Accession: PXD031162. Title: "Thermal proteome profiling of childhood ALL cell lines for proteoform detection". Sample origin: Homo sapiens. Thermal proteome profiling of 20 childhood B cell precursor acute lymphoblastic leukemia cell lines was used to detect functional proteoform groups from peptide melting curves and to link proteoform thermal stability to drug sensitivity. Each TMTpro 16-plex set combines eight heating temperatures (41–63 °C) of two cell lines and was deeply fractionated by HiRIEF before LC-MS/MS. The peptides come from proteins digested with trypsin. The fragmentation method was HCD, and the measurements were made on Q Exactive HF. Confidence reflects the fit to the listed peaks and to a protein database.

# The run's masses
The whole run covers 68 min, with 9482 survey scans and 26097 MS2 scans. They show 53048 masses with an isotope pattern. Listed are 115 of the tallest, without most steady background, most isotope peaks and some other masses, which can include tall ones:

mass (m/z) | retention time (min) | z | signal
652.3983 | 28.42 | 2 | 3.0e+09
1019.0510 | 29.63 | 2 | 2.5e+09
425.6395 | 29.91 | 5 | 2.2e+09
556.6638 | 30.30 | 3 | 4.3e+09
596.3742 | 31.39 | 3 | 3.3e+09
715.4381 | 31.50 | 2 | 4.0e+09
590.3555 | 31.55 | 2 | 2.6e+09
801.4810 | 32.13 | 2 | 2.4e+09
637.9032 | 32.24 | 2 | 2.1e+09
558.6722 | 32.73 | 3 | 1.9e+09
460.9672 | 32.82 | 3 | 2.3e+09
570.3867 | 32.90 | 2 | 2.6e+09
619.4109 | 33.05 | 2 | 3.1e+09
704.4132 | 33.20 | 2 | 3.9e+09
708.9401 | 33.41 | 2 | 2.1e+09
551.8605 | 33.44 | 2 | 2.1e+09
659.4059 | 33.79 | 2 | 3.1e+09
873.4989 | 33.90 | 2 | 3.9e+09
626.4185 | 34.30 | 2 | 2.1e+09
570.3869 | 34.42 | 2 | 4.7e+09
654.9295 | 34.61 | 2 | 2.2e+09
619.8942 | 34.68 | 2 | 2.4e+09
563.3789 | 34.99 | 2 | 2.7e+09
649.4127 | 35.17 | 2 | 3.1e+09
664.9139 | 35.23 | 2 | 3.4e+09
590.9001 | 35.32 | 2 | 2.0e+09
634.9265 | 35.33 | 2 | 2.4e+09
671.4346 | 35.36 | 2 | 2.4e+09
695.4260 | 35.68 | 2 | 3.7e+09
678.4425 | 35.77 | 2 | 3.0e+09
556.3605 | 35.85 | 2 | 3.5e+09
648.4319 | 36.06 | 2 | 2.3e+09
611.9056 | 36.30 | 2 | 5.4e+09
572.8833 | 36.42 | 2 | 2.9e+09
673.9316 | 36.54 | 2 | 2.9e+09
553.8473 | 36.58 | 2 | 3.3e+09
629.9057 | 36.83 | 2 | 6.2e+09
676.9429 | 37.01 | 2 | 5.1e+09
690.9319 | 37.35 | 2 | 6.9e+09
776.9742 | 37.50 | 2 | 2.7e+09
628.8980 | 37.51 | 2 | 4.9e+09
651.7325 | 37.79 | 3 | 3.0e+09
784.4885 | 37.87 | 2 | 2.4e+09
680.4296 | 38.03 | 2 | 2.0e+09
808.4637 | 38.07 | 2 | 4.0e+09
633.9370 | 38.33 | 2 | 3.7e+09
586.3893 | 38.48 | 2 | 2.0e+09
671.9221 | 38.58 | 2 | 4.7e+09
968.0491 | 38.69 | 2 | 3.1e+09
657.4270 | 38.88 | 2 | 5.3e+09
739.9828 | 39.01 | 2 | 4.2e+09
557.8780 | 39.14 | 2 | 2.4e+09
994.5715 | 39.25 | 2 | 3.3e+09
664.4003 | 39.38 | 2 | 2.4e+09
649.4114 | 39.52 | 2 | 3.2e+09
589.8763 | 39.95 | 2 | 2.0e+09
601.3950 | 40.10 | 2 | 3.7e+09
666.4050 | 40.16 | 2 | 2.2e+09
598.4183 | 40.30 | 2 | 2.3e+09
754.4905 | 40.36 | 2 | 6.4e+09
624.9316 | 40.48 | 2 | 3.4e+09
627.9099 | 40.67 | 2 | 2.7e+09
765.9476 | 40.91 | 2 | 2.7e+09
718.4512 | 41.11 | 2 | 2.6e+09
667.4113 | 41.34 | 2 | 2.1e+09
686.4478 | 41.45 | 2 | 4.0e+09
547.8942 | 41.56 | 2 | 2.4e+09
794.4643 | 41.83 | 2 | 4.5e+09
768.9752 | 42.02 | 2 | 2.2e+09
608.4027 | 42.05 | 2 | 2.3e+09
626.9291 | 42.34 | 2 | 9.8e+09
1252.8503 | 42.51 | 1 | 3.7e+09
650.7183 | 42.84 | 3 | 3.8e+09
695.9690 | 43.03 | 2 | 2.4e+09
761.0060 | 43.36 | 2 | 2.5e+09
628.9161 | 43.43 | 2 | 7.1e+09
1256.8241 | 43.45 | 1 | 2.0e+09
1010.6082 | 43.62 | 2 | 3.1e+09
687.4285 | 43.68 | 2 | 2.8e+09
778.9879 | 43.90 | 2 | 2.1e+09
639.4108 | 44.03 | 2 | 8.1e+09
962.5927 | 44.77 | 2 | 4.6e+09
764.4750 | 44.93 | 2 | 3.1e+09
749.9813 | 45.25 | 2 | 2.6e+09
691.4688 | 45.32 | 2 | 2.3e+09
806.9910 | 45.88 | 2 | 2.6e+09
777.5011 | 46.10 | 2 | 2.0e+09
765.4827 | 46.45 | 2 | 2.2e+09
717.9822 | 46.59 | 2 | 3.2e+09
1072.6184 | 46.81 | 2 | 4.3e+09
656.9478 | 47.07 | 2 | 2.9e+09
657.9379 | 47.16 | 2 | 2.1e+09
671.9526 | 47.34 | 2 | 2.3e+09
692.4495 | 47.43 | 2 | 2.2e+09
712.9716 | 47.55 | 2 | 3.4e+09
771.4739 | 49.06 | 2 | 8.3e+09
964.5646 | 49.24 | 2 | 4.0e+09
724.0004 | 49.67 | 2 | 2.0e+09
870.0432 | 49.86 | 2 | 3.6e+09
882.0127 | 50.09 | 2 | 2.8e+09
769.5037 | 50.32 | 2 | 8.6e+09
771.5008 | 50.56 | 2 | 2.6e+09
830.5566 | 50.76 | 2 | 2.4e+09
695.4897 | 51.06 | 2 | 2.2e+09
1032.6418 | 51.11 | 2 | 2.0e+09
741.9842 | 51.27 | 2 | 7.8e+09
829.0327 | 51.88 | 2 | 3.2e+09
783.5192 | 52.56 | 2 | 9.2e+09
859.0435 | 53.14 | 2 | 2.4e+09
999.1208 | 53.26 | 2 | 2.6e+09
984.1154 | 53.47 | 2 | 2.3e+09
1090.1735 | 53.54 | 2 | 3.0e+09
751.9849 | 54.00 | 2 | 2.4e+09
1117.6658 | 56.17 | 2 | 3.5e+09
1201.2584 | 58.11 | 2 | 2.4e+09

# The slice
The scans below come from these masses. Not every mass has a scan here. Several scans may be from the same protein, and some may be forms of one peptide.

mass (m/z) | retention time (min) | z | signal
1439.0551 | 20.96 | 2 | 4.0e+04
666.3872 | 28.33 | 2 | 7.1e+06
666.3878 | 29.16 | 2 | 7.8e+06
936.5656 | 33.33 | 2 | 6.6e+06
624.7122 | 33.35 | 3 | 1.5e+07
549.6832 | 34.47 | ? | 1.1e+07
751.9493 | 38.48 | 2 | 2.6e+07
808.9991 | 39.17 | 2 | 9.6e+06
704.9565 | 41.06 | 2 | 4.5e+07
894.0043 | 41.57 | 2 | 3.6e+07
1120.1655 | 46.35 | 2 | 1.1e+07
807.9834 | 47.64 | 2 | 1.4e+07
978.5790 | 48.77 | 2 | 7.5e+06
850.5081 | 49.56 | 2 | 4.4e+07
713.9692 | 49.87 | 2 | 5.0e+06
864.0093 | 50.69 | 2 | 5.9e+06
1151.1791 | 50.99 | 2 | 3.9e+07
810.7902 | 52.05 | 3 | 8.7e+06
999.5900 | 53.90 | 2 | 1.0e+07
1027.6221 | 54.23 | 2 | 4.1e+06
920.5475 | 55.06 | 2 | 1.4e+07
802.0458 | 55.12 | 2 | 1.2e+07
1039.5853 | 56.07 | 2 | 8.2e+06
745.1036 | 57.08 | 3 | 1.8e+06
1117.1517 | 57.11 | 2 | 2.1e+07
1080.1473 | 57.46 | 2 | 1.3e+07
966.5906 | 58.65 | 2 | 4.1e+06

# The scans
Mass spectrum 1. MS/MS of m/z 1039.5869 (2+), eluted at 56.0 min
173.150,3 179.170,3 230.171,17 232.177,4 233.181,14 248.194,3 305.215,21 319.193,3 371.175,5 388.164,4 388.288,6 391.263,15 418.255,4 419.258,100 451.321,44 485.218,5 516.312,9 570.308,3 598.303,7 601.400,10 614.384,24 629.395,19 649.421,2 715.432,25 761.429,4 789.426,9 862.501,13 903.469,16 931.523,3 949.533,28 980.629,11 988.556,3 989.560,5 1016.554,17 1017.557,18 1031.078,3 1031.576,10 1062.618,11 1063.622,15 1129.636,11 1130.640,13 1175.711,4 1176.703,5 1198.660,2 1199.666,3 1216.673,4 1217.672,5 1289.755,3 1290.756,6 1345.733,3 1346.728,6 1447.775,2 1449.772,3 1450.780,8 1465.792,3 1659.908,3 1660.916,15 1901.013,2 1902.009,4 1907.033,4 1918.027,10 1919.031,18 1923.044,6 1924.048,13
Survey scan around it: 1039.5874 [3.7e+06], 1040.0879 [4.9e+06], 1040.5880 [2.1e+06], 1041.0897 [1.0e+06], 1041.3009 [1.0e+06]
Rank 1: (+304.21)-NPLC(+57.02)NLLSFTYK(+304.21)
P(correct): 99%
Could also be: n/a
Peaks accounted for: {"305.215": "cleaved tag", "371.175": "internal-PLC(+57.02)", "388.164": "internal-LC(+57.02)N", "391.263": "a1", "419.258": "b1", "451.321": "y1", "485.218": "internal-PLC(+57.02)N", "516.312": "b2", "598.303": "internal-PLC(+57.02)NL", "601.400": "a3", "614.384": "y2", "629.395": "b3", "715.432": "y3", "761.429": "a4", "789.426": "b4", "862.501": "y4", "903.469": "b5", "931.523": "y5-H2O", "949.533": "y5", "988.556": "a6", "1016.554": "b6", "1017.557": "b6 13C", "1031.078": "precursor-NH3 2+", "1062.618": "y6", "1129.636": "b7", "1130.640": "b7 13C", "1175.711": "y7", "1198.660": "b8-H2O", "1199.666": "b8-H2O 13C", "1216.673": "b8", "1217.672": "b8 13C", "1289.755": "y8", "1345.733": "b9-H2O", "1449.772": "y9", "1659.908": "y11"}

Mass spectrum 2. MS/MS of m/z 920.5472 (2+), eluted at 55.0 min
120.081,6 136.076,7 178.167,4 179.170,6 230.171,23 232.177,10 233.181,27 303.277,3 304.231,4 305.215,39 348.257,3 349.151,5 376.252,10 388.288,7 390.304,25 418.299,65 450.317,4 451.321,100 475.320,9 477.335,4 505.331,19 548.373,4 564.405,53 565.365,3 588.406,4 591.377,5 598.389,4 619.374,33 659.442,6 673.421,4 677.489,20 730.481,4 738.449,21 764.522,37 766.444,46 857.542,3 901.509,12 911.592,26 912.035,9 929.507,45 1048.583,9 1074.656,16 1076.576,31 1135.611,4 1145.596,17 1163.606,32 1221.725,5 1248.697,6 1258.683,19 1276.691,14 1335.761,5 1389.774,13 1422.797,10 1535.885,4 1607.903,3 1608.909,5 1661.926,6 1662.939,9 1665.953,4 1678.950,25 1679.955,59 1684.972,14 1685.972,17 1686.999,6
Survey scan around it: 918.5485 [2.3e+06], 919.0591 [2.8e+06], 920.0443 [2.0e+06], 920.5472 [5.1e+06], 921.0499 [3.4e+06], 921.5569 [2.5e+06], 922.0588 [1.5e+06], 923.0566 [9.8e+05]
Rank 1: (+304.21)-LSNFYFSIIK(+304.21)
P(correct): 99%
Could also be: n/a
Peaks accounted for: {"120.081": "Imm-F", "136.076": "Imm-Y", "305.215": "cleaved tag", "349.151": "internal-SNF", "390.304": "a1", "418.299": "b1", "451.321": "y1", "477.335": "a2", "505.331": "b2", "564.405": "y2", "591.377": "a3", "619.374": "b3", "677.489": "y3", "738.449": "a4", "764.522": "y4", "766.444": "b4", "901.509": "a5", "911.592": "y5", "912.035": "precursor-NH3 2+", "929.507": "b5", "1048.583": "a6", "1074.656": "y6", "1076.576": "b6", "1135.611": "a7", "1145.596": "b7-H2O", "1163.606": "b7", "1221.725": "y7", "1248.697": "a8", "1258.683": "b8-H2O", "1276.691": "b8", "1335.761": "y8", "1389.774": "b9", "1422.797": "y9"}

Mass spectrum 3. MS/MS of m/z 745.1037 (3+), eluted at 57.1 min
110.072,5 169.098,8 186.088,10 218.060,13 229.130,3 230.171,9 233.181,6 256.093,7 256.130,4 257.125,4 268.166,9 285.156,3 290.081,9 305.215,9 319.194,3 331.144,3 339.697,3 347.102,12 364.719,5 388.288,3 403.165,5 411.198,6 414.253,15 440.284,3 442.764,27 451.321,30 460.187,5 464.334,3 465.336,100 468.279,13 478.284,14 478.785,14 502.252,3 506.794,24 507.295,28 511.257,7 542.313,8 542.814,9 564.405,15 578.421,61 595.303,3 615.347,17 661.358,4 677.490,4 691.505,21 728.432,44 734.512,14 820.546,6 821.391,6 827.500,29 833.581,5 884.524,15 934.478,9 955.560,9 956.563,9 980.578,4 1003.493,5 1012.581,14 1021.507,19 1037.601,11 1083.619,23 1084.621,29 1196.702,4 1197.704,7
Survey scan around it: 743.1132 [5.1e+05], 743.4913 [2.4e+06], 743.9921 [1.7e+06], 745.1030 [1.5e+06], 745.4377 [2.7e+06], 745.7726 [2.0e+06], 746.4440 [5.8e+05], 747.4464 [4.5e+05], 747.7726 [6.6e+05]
Rank 1: (+304.21)-YFLVGAGAIGC(+57.02)E(+14.02)LLK(+304.21)
P(correct): 80%
Could also be: n/a
Peaks accounted for: {"186.088": "internal-GAG", "257.125": "internal-GAGA", "285.156": "internal-VGAG", "305.215": "cleaved tag", "331.144": "internal-IGC(+57.02)", "440.284": "a1", "451.321": "y1", "468.279": "b1", "564.405": "y2", "615.347": "b2", "677.490": "y3", "728.432": "b3", "820.546": "y4", "827.500": "b4", "884.524": "b5", "955.560": "b6", "956.563": "b6 13C", "980.578": "y5", "1012.581": "b7", "1037.601": "y6", "1083.619": "b8", "1084.621": "b8 13C", "1196.702": "b9"}

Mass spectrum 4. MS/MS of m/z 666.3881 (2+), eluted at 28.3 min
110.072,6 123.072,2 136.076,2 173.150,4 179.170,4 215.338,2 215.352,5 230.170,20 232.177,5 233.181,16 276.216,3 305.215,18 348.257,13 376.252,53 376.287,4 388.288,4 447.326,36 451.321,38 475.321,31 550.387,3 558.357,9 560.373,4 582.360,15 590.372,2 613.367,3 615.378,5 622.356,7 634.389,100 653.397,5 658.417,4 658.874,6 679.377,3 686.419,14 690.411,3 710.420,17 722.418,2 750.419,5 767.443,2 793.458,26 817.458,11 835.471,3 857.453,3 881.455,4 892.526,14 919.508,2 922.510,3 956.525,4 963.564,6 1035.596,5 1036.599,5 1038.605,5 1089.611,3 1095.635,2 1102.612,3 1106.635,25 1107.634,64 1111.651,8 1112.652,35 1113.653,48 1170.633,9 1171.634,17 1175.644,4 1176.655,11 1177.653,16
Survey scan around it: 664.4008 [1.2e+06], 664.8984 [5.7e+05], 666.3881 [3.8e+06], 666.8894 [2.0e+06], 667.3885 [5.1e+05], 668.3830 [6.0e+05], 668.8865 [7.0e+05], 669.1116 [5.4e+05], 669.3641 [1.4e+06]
Rank 1: (+304.21)-AVM(+15.99)GAMK(+304.21)
P(correct): 99%
Could also be: n/a
Peaks accounted for: {"305.215": "cleaved tag", "348.257": "a1", "376.252": "b1", "447.326": "a2", "451.321": "y1", "475.321": "b2", "558.357": "b3-CH4SO", "582.360": "y2", "615.378": "b4-CH4SO", "622.356": "b3", "634.389": "precursor-CH4SO 2+", "653.397": "y3", "679.377": "b4", "686.419": "b5-CH4SO", "710.420": "y4", "722.418": "a5", "750.419": "b5", "793.458": "y5-CH4SO", "817.458": "b6-CH4SO", "857.453": "y5", "881.455": "b6", "892.526": "y6-CH4SO", "956.525": "y6"}

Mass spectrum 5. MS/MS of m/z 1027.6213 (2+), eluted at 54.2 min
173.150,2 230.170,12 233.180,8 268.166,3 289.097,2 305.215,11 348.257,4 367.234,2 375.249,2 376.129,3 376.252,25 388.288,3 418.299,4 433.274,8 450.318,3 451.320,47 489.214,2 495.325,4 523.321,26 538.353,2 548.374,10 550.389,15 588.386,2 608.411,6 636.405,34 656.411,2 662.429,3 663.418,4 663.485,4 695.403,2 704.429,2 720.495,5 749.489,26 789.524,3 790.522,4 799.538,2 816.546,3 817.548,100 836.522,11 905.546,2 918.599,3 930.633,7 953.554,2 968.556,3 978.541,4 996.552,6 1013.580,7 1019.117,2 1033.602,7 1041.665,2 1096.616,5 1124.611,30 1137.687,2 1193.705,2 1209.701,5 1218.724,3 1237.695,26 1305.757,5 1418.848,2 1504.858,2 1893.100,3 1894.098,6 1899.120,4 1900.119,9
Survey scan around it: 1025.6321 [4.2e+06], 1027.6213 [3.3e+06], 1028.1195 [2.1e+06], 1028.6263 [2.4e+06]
Rank 1: (+304.21)-AFLLSC(+57.02)QIPGLVK(+304.21)
P(correct): 99%
Could also be: n/a
Peaks accounted for: {"268.166": "internal-IPG", "289.097": "internal-C(+57.02)Q", "305.215": "cleaved tag", "348.257": "a1", "367.234": "internal-PGLV", "376.129": "internal-SC(+57.02)Q", "376.252": "b1", "451.320": "y1", "489.214": "internal-LSC(+57.02)Q", "495.325": "a2", "523.321": "b2", "550.389": "y2", "608.411": "a3", "636.405": "b3", "720.495": "y4", "749.489": "b4", "817.548": "y5", "836.522": "b5", "930.633": "y6", "968.556": "a6", "978.541": "b6-H2O", "996.552": "b6", "1019.117": "precursor-NH3 2+", "1041.665": "y7-NH3", "1096.616": "a7", "1124.611": "b7", "1209.701": "a8", "1218.724": "y8", "1237.695": "b8", "1305.757": "y9", "1418.848": "y10", "1504.858": "b11"}

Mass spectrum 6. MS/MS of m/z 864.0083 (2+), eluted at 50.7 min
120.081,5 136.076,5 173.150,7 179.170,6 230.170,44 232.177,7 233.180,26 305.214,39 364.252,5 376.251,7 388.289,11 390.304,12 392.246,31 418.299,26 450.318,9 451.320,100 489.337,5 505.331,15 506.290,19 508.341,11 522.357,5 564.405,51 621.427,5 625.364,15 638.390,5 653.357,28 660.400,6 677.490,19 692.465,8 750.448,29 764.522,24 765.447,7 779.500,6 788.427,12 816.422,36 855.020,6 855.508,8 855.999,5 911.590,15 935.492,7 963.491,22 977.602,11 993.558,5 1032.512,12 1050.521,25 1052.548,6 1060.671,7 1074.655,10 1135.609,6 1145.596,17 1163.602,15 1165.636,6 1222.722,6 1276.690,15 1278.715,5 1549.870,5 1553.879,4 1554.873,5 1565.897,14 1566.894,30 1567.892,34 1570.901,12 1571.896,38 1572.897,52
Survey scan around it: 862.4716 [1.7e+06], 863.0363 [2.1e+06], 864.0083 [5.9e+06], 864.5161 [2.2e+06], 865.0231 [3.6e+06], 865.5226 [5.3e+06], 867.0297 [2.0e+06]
Compared with scan 2, the neutral mass is about 113.08 Da lighter. Shared peaks include scan 2's y1, y2, y3, y4, y5 and y6. Shifted by that mass: scan 2's b2 to 392.246 (b1 here), b3 to 506.290 (b2 here), b4 to 653.357 (b3 here), b5 to 816.422 (b4 here), b6 to 963.491 (b5 here).
Rank 1: (+304.21)-SNFYFSIIK(+304.21)
P(correct): 99%
Could also be: n/a
Peaks accounted for: {"120.081": "Imm-F", "136.076": "Imm-Y", "305.214": "cleaved tag", "364.252": "a1", "392.246": "b1", "451.320": "y1", "506.290": "b2", "564.405": "y2", "625.364": "a3", "653.357": "b3", "677.490": "y3", "764.522": "y4", "788.427": "a4", "816.422": "b4", "911.590": "y5", "935.492": "a5", "963.491": "b5", "1032.512": "b6-H2O", "1050.521": "b6", "1074.655": "y6", "1135.609": "a7", "1145.596": "b7-H2O", "1163.602": "b7", "1276.690": "b8"}

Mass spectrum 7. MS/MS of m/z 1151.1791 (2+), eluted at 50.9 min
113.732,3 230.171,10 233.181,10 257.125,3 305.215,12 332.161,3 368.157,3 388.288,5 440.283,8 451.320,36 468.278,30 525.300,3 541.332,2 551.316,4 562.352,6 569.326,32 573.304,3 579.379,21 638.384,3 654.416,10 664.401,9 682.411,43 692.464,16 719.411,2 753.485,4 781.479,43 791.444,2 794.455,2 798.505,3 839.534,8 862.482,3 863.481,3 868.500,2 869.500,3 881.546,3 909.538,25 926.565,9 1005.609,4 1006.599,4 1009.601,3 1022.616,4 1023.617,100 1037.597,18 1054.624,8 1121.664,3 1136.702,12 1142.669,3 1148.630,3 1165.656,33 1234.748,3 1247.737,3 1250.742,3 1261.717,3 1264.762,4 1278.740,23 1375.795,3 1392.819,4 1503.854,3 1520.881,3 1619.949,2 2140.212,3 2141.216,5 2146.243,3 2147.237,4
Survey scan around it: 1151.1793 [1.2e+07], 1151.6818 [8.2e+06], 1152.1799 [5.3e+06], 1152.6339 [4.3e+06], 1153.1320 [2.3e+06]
Rank 1: (+304.21)-YTIVQQQIPSFLQK(+304.21)
P(correct): 99%
Could also be: n/a
Peaks accounted for: {"257.125": "internal-QQ", "305.215": "cleaved tag", "332.161": "internal-PSF", "440.283": "a1", "451.320": "y1", "468.278": "b1", "541.332": "a2", "551.316": "b2-H2O", "562.352": "y2-NH3", "569.326": "b2", "573.304": "internal-PSFLQ", "579.379": "y2", "654.416": "a3", "664.401": "b3-H2O", "682.411": "b3", "692.464": "y3", "753.485": "a4", "781.479": "b4", "839.534": "y4", "881.546": "a5", "909.538": "b5", "926.565": "y5", "1005.609": "y6-H2O", "1006.599": "y6-NH3", "1009.601": "a6", "1023.617": "y6", "1037.597": "b6", "1136.702": "y7", "1142.669": "precursor-NH3 2+", "1148.630": "b7-NH3", "1165.656": "b7", "1247.737": "y8-NH3", "1250.742": "a8", "1261.717": "b8-NH3", "1264.762": "y8", "1278.740": "b8", "1375.795": "b9", "1392.819": "y9", "1503.854": "y10-NH3", "1520.881": "y10", "1619.949": "y11"}

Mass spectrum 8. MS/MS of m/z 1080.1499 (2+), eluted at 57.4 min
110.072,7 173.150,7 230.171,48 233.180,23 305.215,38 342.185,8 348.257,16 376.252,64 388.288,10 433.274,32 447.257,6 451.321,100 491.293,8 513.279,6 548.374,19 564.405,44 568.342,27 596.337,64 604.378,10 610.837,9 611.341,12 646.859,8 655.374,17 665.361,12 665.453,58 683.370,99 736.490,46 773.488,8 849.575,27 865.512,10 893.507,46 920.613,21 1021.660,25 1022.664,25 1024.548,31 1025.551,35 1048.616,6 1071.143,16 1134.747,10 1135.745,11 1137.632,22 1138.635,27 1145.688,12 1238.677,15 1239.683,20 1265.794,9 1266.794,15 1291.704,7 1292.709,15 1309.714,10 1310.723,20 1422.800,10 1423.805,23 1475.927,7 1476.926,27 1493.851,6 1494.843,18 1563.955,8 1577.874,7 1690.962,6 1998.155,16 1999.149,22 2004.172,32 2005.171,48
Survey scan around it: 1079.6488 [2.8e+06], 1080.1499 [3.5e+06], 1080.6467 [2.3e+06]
Rank 1: (+304.21)-AGYSPIMLTALATLK(+304.21) with an M+1 precursor
P(correct): 99%
Could also be: n/a
Peaks accounted for: {"305.215": "cleaved tag", "342.185": "internal-PIM", "348.257": "a1", "376.252": "b1", "433.274": "b2", "451.321": "y1", "564.405": "y2", "568.342": "a3", "596.337": "b3", "655.374": "a4", "665.361": "b4-H2O", "665.453": "y3", "683.370": "b4", "736.490": "y4", "849.575": "y5", "865.512": "a6", "893.507": "b6", "920.613": "y6", "1021.660": "y7", "1022.664": "y7 13C", "1024.548": "b7", "1025.551": "b7 13C", "1071.143": "precursor-NH3 2+", "1134.747": "y8", "1135.745": "y8 13C", "1137.632": "b8", "1138.635": "b8 13C", "1238.677": "b9", "1239.683": "b9 13C", "1265.794": "y9", "1266.794": "y9 13C", "1291.704": "b10-H2O", "1292.709": "b10-H2O 13C", "1309.714": "b10", "1310.723": "b10 13C", "1422.800": "b11", "1423.805": "b11 13C", "1475.927": "y11", "1476.926": "y11 13C", "1493.851": "b12", "1494.843": "b12 13C"}

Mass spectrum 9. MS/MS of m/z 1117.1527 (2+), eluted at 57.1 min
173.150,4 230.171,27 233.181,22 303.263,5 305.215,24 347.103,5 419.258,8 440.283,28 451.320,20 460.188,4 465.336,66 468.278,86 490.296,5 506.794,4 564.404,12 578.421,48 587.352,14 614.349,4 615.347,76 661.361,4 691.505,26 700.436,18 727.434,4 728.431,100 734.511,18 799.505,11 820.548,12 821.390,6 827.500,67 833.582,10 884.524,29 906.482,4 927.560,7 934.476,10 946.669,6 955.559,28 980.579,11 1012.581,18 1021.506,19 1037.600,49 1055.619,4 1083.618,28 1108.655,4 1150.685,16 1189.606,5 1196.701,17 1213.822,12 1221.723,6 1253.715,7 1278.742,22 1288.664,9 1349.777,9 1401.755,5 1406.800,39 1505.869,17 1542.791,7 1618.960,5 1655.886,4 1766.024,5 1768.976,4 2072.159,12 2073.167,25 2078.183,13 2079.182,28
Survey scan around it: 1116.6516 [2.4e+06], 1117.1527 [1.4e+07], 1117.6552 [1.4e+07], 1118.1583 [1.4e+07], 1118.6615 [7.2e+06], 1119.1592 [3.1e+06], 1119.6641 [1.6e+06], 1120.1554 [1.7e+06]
Rank 1: unknown

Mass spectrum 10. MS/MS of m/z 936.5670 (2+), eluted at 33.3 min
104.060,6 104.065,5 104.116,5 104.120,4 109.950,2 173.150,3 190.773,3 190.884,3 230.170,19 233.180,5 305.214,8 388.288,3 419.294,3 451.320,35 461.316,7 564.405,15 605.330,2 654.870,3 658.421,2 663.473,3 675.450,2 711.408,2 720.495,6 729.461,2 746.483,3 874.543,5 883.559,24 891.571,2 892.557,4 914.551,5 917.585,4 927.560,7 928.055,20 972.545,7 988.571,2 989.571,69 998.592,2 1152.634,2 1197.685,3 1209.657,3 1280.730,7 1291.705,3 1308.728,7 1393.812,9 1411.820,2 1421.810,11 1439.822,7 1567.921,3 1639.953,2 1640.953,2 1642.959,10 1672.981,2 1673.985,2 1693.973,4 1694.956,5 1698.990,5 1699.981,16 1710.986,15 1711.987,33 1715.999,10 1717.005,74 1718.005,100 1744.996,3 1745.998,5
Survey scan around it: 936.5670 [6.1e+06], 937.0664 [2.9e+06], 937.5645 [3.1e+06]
Rank 1: (+304.21)-RTIAQDYGVLK(+304.21)
P(correct): 99%
Could also be: n/a
Peaks accounted for: {"305.214": "cleaved tag", "451.320": "y1", "461.316": "b1", "564.405": "y2", "605.330": "b8 2+", "654.870": "b9 2+", "658.421": "b3-NH3", "663.473": "y3", "675.450": "b3", "711.408": "b10 2+", "720.495": "y4", "729.461": "b4-NH3", "746.483": "b4", "874.543": "b5", "883.559": "y5", "927.560": "precursor-H2O 2+", "928.055": "precursor-NH3 2+", "972.545": "b6-NH3", "989.571": "b6", "998.592": "y6", "1152.634": "b7", "1197.685": "y8", "1209.657": "b8", "1280.730": "a9", "1291.705": "b9-NH3", "1308.728": "b9", "1393.812": "y10-H2O", "1411.820": "y10", "1421.810": "b10"}

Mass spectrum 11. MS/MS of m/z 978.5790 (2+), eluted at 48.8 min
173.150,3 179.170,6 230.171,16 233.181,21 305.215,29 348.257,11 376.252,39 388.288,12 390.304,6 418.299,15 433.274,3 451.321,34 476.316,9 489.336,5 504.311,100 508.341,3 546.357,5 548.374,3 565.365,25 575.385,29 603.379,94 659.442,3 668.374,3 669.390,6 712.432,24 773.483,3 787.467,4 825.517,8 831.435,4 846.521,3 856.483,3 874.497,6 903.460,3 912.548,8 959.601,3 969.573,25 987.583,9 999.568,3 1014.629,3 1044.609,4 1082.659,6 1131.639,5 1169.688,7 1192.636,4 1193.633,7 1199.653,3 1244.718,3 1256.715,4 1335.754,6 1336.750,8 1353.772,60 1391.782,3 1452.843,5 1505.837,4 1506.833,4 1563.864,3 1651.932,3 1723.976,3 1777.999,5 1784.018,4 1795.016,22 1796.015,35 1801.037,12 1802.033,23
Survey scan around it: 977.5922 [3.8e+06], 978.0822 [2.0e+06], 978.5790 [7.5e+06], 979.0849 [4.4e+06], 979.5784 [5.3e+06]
Rank 1: (+304.21)-AQVPSSLGSLFNK(+304.21)
P(correct): 99%
Could also be: n/a
Peaks accounted for: {"305.215": "cleaved tag", "348.257": "a1", "376.252": "b1", "451.321": "y1", "476.316": "a2", "504.311": "b2", "565.365": "y2", "575.385": "a3", "603.379": "b3", "712.432": "y3", "787.467": "b5", "825.517": "y4", "856.483": "b6-H2O", "874.497": "b6", "912.548": "y5", "969.573": "y6", "987.583": "b7", "1044.609": "b8", "1082.659": "y7", "1131.639": "b9", "1169.688": "y8", "1244.718": "b10", "1256.715": "y9", "1335.754": "y10-H2O", "1336.750": "y10-NH3", "1353.772": "y10", "1391.782": "b11", "1452.843": "y11", "1505.837": "b12", "1506.833": "b12 13C", "1563.864": "y12-NH3"}

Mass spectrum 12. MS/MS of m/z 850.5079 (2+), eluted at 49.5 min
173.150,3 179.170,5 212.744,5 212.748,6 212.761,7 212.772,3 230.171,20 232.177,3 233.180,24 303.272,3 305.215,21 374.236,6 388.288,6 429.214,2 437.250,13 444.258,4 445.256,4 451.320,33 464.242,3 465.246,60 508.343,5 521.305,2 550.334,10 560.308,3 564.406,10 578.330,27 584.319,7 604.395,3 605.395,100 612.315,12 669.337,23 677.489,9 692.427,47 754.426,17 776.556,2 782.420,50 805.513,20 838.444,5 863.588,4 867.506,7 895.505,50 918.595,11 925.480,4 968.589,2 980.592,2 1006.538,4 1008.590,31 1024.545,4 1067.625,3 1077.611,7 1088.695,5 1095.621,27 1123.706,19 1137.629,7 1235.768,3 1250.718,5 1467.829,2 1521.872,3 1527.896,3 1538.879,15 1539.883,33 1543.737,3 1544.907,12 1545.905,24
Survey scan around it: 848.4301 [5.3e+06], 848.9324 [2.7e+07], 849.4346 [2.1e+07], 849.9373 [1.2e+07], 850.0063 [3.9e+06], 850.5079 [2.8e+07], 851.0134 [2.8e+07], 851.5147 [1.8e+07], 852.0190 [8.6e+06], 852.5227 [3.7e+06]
Rank 1: (+304.21)-C(+57.02)FGLLLSPGK(+304.21)
P(correct): 99%
Could also be: n/a
Peaks accounted for: {"305.215": "cleaved tag", "437.250": "a1", "451.320": "y1", "465.246": "b1", "508.343": "y2", "584.319": "a2", "605.395": "y3", "612.315": "b2", "669.337": "b3", "692.427": "y4", "754.426": "a4", "782.420": "b4", "805.513": "y5", "867.506": "a5", "895.505": "b5", "918.595": "y6", "980.592": "a6", "1008.590": "b6", "1067.625": "a7", "1077.611": "b7-H2O", "1088.695": "y8", "1095.621": "b7", "1235.768": "y9"}
Likely co-fragmented peptide: (+304.21)-C(+57.02)IPYSVLLK(+304.21) (2+), giving y2 564.406, b2 578.330, y3 677.489, y4 776.556, b4 838.444, y5 863.588, b5 925.480, b6 1024.545, y7 1123.706, b7 1137.629, b8 1250.718

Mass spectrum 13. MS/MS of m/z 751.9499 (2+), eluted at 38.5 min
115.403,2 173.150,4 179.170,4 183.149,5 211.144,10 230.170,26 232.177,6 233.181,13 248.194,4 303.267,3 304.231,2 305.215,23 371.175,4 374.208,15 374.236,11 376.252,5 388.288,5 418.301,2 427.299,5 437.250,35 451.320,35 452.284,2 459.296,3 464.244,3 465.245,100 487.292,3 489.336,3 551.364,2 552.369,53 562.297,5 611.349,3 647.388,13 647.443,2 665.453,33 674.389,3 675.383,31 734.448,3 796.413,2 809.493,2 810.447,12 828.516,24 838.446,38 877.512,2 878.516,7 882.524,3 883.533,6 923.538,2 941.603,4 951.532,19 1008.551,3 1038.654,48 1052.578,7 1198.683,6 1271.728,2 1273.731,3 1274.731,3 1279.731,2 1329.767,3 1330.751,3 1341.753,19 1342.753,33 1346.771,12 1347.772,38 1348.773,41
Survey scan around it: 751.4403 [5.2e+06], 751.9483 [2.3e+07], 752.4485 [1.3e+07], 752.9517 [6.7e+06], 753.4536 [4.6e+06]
Rank 1: (+304.21)-C(+57.02)PLYITK(+304.21)
P(correct): 99%
Could also be: n/a
Peaks accounted for: {"183.149": "internal-PL-CO", "211.144": "internal-PL", "305.215": "cleaved tag", "374.208": "internal-PLY", "437.250": "a1", "451.320": "y1", "465.245": "b1", "487.292": "internal-PLYI", "552.369": "y2", "562.297": "b2", "647.388": "a3", "647.443": "y3-H2O", "665.453": "y3", "675.383": "b3", "810.447": "a4", "828.516": "y4", "838.446": "b4", "923.538": "a5", "941.603": "y5", "951.532": "b5", "1038.654": "y6", "1052.578": "b6"}

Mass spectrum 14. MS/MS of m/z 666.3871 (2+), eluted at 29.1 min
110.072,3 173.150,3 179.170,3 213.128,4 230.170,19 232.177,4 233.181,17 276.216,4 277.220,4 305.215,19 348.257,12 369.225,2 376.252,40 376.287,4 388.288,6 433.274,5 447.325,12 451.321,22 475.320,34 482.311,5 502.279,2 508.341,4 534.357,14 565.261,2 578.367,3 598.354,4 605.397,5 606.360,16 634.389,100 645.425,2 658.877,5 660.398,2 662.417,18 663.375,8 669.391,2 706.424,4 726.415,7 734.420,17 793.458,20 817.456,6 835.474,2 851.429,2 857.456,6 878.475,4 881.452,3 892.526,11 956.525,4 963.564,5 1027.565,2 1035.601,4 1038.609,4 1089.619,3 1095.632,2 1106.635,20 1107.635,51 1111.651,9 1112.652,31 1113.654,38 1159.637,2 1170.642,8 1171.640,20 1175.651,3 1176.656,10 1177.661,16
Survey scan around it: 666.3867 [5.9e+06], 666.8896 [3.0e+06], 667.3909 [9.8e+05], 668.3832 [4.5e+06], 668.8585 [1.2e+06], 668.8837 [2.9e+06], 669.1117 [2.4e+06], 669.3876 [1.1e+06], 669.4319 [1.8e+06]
Same precursor as scan 4. A modification may sit on another residue here, which would move the fragments between the two sites. Shared peaks include that scan's b1, b2, b6, y1, y5 and y6.
Rank 1: (+304.21)-AVMGAM(+15.99)K(+304.21)
P(correct): 99%
Could also be: n/a
Peaks accounted for: {"305.215": "cleaved tag", "348.257": "a1", "376.252": "b1", "447.325": "a2", "451.321": "y1", "475.320": "b2", "534.357": "y2-CH4SO", "578.367": "a3", "598.354": "y2", "605.397": "y3-CH4SO", "606.360": "b3", "634.389": "precursor-CH4SO 2+", "662.417": "y4-CH4SO", "669.391": "y3", "706.424": "a5", "726.415": "y4", "734.420": "b5", "793.458": "y5-CH4SO", "817.456": "b6-CH4SO", "857.456": "y5", "881.452": "b6", "892.526": "y6-CH4SO", "956.525": "y6"}

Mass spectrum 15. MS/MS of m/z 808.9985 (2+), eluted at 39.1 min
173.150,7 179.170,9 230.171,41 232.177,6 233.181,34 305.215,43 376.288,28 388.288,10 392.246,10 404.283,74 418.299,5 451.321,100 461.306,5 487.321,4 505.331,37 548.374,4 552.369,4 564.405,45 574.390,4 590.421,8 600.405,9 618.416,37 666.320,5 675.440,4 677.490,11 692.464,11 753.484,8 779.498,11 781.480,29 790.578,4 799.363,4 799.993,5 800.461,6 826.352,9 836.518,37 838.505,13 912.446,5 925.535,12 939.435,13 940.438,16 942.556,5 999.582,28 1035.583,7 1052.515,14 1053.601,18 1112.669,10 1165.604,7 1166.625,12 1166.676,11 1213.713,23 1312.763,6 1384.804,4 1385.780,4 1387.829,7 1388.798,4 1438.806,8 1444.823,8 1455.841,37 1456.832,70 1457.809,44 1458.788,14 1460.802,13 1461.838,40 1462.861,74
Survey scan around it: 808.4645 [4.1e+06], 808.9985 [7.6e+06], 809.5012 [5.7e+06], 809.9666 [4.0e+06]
Rank 1: (+304.21)-VTLYGSQIK(+304.21)
P(correct): 99%
Could also be: n/a
Peaks accounted for: {"305.215": "cleaved tag", "376.288": "a1", "404.283": "b1", "451.321": "y1", "487.321": "b2-H2O", "505.331": "b2", "564.405": "y2", "590.421": "a3", "600.405": "b3-H2O", "618.416": "b3", "675.440": "y3-NH3", "692.464": "y3", "753.484": "a4", "779.498": "y4", "781.480": "b4", "799.993": "precursor-H2O 2+", "836.518": "y5", "838.505": "b5", "925.535": "b6", "999.582": "y6", "1035.583": "b7-H2O", "1053.601": "b7", "1112.669": "y7", "1166.676": "b8", "1213.713": "y8"}
Likely co-fragmented peptide: (+304.21)-SC(+57.02)NC(+57.02)LLLK(+304.21) (2+), giving b3 666.320, y3 677.490, y4 790.578, b4 826.352, b5 939.435, b6 1052.515, b7 1165.604

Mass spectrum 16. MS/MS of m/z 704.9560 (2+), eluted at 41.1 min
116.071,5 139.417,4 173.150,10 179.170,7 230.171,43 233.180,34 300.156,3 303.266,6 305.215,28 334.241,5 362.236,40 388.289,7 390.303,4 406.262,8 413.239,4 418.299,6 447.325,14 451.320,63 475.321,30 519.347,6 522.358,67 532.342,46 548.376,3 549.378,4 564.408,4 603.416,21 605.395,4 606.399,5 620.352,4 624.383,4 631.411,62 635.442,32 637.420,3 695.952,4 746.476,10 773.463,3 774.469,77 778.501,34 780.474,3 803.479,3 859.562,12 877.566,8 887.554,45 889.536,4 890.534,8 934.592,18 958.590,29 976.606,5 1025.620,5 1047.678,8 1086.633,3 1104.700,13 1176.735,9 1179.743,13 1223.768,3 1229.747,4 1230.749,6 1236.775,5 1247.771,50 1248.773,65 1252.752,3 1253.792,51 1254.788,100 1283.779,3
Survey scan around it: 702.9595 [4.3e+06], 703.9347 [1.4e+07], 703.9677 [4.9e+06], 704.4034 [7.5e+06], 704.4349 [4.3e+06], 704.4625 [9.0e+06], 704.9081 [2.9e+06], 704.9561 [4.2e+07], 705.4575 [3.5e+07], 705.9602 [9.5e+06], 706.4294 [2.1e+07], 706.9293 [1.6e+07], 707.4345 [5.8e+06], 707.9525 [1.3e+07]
Rank 1: (+304.21)-GLGVE(+14.02)IAK(+304.21)
P(correct): 90%
Could also be: n/a
Peaks accounted for: {"300.156": "internal-GVE(+14.02)", "305.215": "cleaved tag", "334.241": "a1", "362.236": "b1", "413.239": "internal-LGVE(+14.02)", "447.325": "a2", "451.320": "y1", "475.321": "b2", "522.358": "y2", "532.342": "b3", "603.416": "a4", "631.411": "b4", "635.442": "y3", "695.952": "precursor-H2O 2+", "746.476": "a5", "774.469": "b5", "778.501": "y4", "859.562": "y5-H2O", "877.566": "y5", "887.554": "b6", "934.592": "y6", "958.590": "b7", "1047.678": "y7"}

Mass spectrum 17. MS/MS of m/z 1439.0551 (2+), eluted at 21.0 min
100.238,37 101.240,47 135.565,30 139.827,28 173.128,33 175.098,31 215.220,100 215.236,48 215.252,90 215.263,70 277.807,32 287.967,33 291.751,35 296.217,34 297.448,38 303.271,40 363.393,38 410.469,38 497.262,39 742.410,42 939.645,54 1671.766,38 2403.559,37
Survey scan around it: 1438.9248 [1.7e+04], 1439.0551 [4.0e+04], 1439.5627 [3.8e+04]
Rank 1: unassigned

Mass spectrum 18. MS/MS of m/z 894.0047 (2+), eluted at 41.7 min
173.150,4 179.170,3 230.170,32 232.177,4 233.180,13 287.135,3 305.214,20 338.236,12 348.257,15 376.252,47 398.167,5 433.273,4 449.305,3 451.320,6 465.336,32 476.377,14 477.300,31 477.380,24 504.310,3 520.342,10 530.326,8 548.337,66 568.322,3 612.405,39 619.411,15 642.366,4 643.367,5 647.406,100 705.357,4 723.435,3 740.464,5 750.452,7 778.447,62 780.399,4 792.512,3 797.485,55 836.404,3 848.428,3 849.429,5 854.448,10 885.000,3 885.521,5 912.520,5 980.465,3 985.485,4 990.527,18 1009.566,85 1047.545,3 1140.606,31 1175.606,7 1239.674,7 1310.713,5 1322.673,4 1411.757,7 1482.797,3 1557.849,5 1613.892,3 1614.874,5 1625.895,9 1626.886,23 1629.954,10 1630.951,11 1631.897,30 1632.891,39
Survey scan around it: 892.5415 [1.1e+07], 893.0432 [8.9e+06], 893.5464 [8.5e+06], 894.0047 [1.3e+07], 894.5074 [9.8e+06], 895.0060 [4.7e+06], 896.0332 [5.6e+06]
Rank 1: no reliable match

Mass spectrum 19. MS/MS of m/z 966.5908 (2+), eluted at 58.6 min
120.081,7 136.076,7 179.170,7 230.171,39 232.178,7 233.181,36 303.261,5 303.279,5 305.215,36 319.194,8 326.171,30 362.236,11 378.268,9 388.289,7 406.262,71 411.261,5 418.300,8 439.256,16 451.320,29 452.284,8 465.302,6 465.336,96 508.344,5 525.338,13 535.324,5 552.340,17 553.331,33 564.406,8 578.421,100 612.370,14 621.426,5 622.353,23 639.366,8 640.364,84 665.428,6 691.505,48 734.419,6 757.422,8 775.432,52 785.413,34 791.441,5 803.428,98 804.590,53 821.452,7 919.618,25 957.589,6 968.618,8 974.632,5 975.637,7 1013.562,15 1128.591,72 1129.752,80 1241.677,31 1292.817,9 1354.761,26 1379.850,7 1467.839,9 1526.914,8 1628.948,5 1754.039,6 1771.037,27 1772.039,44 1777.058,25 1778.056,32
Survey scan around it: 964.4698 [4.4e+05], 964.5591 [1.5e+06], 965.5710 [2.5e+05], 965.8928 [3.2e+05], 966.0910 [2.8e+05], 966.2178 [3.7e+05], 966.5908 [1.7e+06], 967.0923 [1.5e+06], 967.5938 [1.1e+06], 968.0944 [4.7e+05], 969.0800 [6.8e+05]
Rank 1: no peptide assigned

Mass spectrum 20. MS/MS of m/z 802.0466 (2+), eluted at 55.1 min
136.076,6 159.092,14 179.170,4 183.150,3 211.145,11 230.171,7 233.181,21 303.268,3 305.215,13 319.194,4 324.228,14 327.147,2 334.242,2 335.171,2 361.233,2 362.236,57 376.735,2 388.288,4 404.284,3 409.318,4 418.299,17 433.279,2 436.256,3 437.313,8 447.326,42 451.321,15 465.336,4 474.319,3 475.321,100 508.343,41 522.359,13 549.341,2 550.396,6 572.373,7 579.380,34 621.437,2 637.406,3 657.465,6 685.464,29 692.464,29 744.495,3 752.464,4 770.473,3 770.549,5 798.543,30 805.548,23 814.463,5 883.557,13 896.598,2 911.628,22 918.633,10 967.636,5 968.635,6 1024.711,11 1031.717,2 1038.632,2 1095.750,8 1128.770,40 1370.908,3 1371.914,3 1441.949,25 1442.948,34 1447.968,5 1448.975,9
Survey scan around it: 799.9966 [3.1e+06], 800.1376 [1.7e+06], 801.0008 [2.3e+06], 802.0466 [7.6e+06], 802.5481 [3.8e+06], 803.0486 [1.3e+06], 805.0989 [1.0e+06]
Rank 1: (+304.21)-GIPLIILAGK(+304.21)
P(correct): 99%
Could also be: n/a
Peaks accounted for: {"183.150": "internal-IP-CO", "211.145": "internal-IP", "305.215": "cleaved tag", "324.228": "internal-IPL", "334.242": "a1", "362.236": "b1", "437.313": "internal-IPLI", "447.326": "a2", "451.321": "y1", "475.321": "b2", "508.343": "y2", "550.396": "internal-PLIIL", "572.373": "b3", "579.380": "y3", "621.437": "y9 2+", "657.465": "a4", "685.464": "b4", "692.464": "y4", "770.549": "a5", "798.543": "b5", "805.548": "y5", "911.628": "b6", "918.633": "y6", "1024.711": "b7", "1031.717": "y7", "1095.750": "b8", "1128.770": "y8"}

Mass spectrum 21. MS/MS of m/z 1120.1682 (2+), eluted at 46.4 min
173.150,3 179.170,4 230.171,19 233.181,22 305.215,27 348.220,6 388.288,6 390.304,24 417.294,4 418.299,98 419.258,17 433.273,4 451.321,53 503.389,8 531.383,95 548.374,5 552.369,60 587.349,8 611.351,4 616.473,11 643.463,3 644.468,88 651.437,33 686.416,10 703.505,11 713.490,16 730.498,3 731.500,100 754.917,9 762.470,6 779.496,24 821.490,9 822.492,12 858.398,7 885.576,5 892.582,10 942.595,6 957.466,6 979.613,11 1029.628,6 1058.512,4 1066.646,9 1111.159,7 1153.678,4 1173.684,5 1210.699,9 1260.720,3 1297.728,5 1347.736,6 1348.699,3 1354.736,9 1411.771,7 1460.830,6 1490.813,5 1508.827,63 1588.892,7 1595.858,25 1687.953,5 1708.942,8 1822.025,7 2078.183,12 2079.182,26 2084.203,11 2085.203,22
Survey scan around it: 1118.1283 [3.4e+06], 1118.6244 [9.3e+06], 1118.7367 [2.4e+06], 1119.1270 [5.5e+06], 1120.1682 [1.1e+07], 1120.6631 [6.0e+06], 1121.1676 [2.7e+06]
Rank 1: (+304.21)-LLLSPGGSGSSSLQVTK(+304.21)
P(correct): 99%
Could also be: n/a
Peaks accounted for: {"305.215": "cleaved tag", "390.304": "a1", "418.299": "b1", "451.321": "y1", "503.389": "a2", "531.383": "b2", "552.369": "y2", "616.473": "a3", "644.468": "b3", "651.437": "y3", "703.505": "a4", "713.490": "b4-H2O", "731.500": "b4", "754.917": "y13 2+", "762.470": "y4-NH3", "779.496": "y4", "885.576": "b6", "892.582": "y5", "942.595": "b7", "979.613": "y6", "1029.628": "b8", "1066.646": "y7", "1111.159": "precursor-H2O 2+", "1153.678": "y8", "1173.684": "b10", "1210.699": "y9", "1260.720": "b11", "1297.728": "y10", "1347.736": "b12", "1411.771": "y12", "1460.830": "b13", "1490.813": "y13-H2O", "1508.827": "y13", "1588.892": "b14", "1595.858": "y14", "1687.953": "b15", "1708.942": "y15", "1822.025": "y16"}

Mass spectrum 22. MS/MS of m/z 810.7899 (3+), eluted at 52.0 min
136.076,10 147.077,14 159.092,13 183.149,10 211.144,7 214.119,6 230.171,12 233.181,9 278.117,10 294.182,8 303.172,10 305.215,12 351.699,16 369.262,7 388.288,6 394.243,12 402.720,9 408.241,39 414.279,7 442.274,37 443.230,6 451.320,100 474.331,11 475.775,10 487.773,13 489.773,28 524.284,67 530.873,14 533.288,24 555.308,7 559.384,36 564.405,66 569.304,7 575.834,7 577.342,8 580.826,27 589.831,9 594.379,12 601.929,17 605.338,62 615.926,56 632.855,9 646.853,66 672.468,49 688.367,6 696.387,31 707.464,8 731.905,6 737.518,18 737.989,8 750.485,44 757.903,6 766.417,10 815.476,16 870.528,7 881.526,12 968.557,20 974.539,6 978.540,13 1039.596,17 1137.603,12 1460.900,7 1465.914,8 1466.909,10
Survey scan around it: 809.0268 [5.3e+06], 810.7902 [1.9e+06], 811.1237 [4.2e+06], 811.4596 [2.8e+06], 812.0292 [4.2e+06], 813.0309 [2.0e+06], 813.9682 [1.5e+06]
Rank 1: (+304.21)-HYPLYSLNVASMWLK(+304.21)
P(correct): 99%
Could also be: n/a
Peaks accounted for: {"136.076": "Imm-Y", "159.092": "Imm-W", "183.149": "internal-PL-CO", "211.144": "internal-PL", "214.119": "internal-NV", "303.172": "b2 2+", "305.215": "cleaved tag", "351.699": "b3 2+", "408.241": "b4 2+", "414.279": "a1", "442.274": "b1", "451.320": "y1", "475.775": "y5-H2O 2+", "489.773": "b5 2+", "524.284": "b6-H2O 2+", "533.288": "b6 2+", "564.405": "y2", "577.342": "a2", "580.826": "b7-H2O 2+", "589.831": "b7 2+", "605.338": "b2", "646.853": "b8 2+", "688.367": "internal-PLYSLN", "696.387": "b9 2+", "731.905": "b10 2+", "750.485": "y3", "766.417": "b11-H2O 2+", "815.476": "b4", "881.526": "y4", "968.557": "y5", "978.540": "b5", "1039.596": "y6"}

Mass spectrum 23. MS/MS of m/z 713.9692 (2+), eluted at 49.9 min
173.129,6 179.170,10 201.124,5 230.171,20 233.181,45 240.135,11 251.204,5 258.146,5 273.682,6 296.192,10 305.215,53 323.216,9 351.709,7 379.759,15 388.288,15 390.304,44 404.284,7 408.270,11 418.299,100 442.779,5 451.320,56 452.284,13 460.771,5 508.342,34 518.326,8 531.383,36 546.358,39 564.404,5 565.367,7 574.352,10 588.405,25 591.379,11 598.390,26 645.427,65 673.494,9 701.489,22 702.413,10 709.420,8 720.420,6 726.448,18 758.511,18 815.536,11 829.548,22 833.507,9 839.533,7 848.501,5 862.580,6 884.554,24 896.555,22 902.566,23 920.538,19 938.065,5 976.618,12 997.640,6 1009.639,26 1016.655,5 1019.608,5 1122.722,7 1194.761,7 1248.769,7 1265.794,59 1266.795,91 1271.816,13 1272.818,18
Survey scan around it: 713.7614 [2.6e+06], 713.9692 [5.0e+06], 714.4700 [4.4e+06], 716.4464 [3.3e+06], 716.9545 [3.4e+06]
Rank 1: (+304.21)-ILGLQFK(+304.21)
P(correct): 99%
Could also be: n/a
Peaks accounted for: {"305.215": "cleaved tag", "390.304": "a1", "418.299": "b1", "451.320": "y1", "531.383": "b2", "588.405": "b3", "598.390": "y2", "673.494": "a4", "701.489": "b4", "709.420": "y3-NH3", "726.448": "y3", "829.548": "b5", "839.533": "y4", "896.555": "y5", "976.618": "b6", "1009.639": "y6"}

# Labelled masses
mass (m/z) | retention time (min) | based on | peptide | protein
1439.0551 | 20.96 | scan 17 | not assigned | -
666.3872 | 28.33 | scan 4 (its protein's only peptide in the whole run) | (+304.21)-AVM(+15.99)GAMK(+304.21) | PEPD (rests on one peptide)
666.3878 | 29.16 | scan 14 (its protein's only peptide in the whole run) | (+304.21)-AVMGAM(+15.99)K(+304.21) | PEPD (rests on one peptide)
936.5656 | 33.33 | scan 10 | (+304.21)-RTIAQDYGVLK(+304.21) | PRDX1
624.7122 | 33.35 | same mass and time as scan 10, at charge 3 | (+304.21)-RTIAQDYGVLK(+304.21) | PRDX1
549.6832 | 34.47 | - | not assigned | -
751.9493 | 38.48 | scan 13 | (+304.21)-C(+57.02)PLYITK(+304.21) | DPYSL2
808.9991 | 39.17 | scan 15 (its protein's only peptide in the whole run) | (+304.21)-VTLYGSQIK(+304.21) | XPO6 (rests on one peptide)
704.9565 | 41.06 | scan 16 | (+304.21)-GLGVE(+14.02)IAK(+304.21) | UBA1
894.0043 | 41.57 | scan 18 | not assigned | -
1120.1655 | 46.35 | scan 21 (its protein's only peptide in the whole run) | (+304.21)-LLLSPGGSGSSSLQVTK(+304.21) | TANGO6 (rests on one peptide)
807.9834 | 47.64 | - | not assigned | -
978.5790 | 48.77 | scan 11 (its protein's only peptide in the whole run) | (+304.21)-AQVPSSLGSLFNK(+304.21) | ARMCX3 (rests on one peptide)
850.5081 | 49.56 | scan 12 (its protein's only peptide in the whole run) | (+304.21)-C(+57.02)FGLLLSPGK(+304.21) | RABGAP1 (rests on one peptide)
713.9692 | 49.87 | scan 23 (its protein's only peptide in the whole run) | (+304.21)-ILGLQFK(+304.21) | NCF2 (rests on one peptide)
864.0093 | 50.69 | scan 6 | (+304.21)-SNFYFSIIK(+304.21) | IARS2
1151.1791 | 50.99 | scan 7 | (+304.21)-YTIVQQQIPSFLQK(+304.21) | TUBGCP2
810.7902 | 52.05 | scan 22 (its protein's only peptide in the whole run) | (+304.21)-HYPLYSLNVASMWLK(+304.21) | SMYD2 (rests on one peptide)
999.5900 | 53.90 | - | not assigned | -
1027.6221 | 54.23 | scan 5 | (+304.21)-AFLLSC(+57.02)QIPGLVK(+304.21) | CLUH
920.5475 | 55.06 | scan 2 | (+304.21)-LSNFYFSIIK(+304.21) | IARS2
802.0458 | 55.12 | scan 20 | (+304.21)-GIPLIILAGK(+304.21) | IREB2
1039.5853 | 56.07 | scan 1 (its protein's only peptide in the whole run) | (+304.21)-NPLC(+57.02)NLLSFTYK(+304.21) | CENPO (rests on one peptide)
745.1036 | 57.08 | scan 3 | (+304.21)-YFLVGAGAIGC(+57.02)E(+14.02)LLK(+304.21) (uncertain) | UBA1, if the peptide is right
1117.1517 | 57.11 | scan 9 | not assigned | -
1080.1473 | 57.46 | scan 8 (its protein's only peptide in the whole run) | (+304.21)-AGYSPIMLTALATLK(+304.21) with an M+1 precursor | KANK2 (rests on one peptide)
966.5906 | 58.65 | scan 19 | not assigned | -

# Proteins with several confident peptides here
- Scans 2 and 6: 2 peptides of Isoleucine--tRNA ligase, mitochondrial (IARS2, Q9NSE4). These scans cover residues 794-803 of its 1012 residues.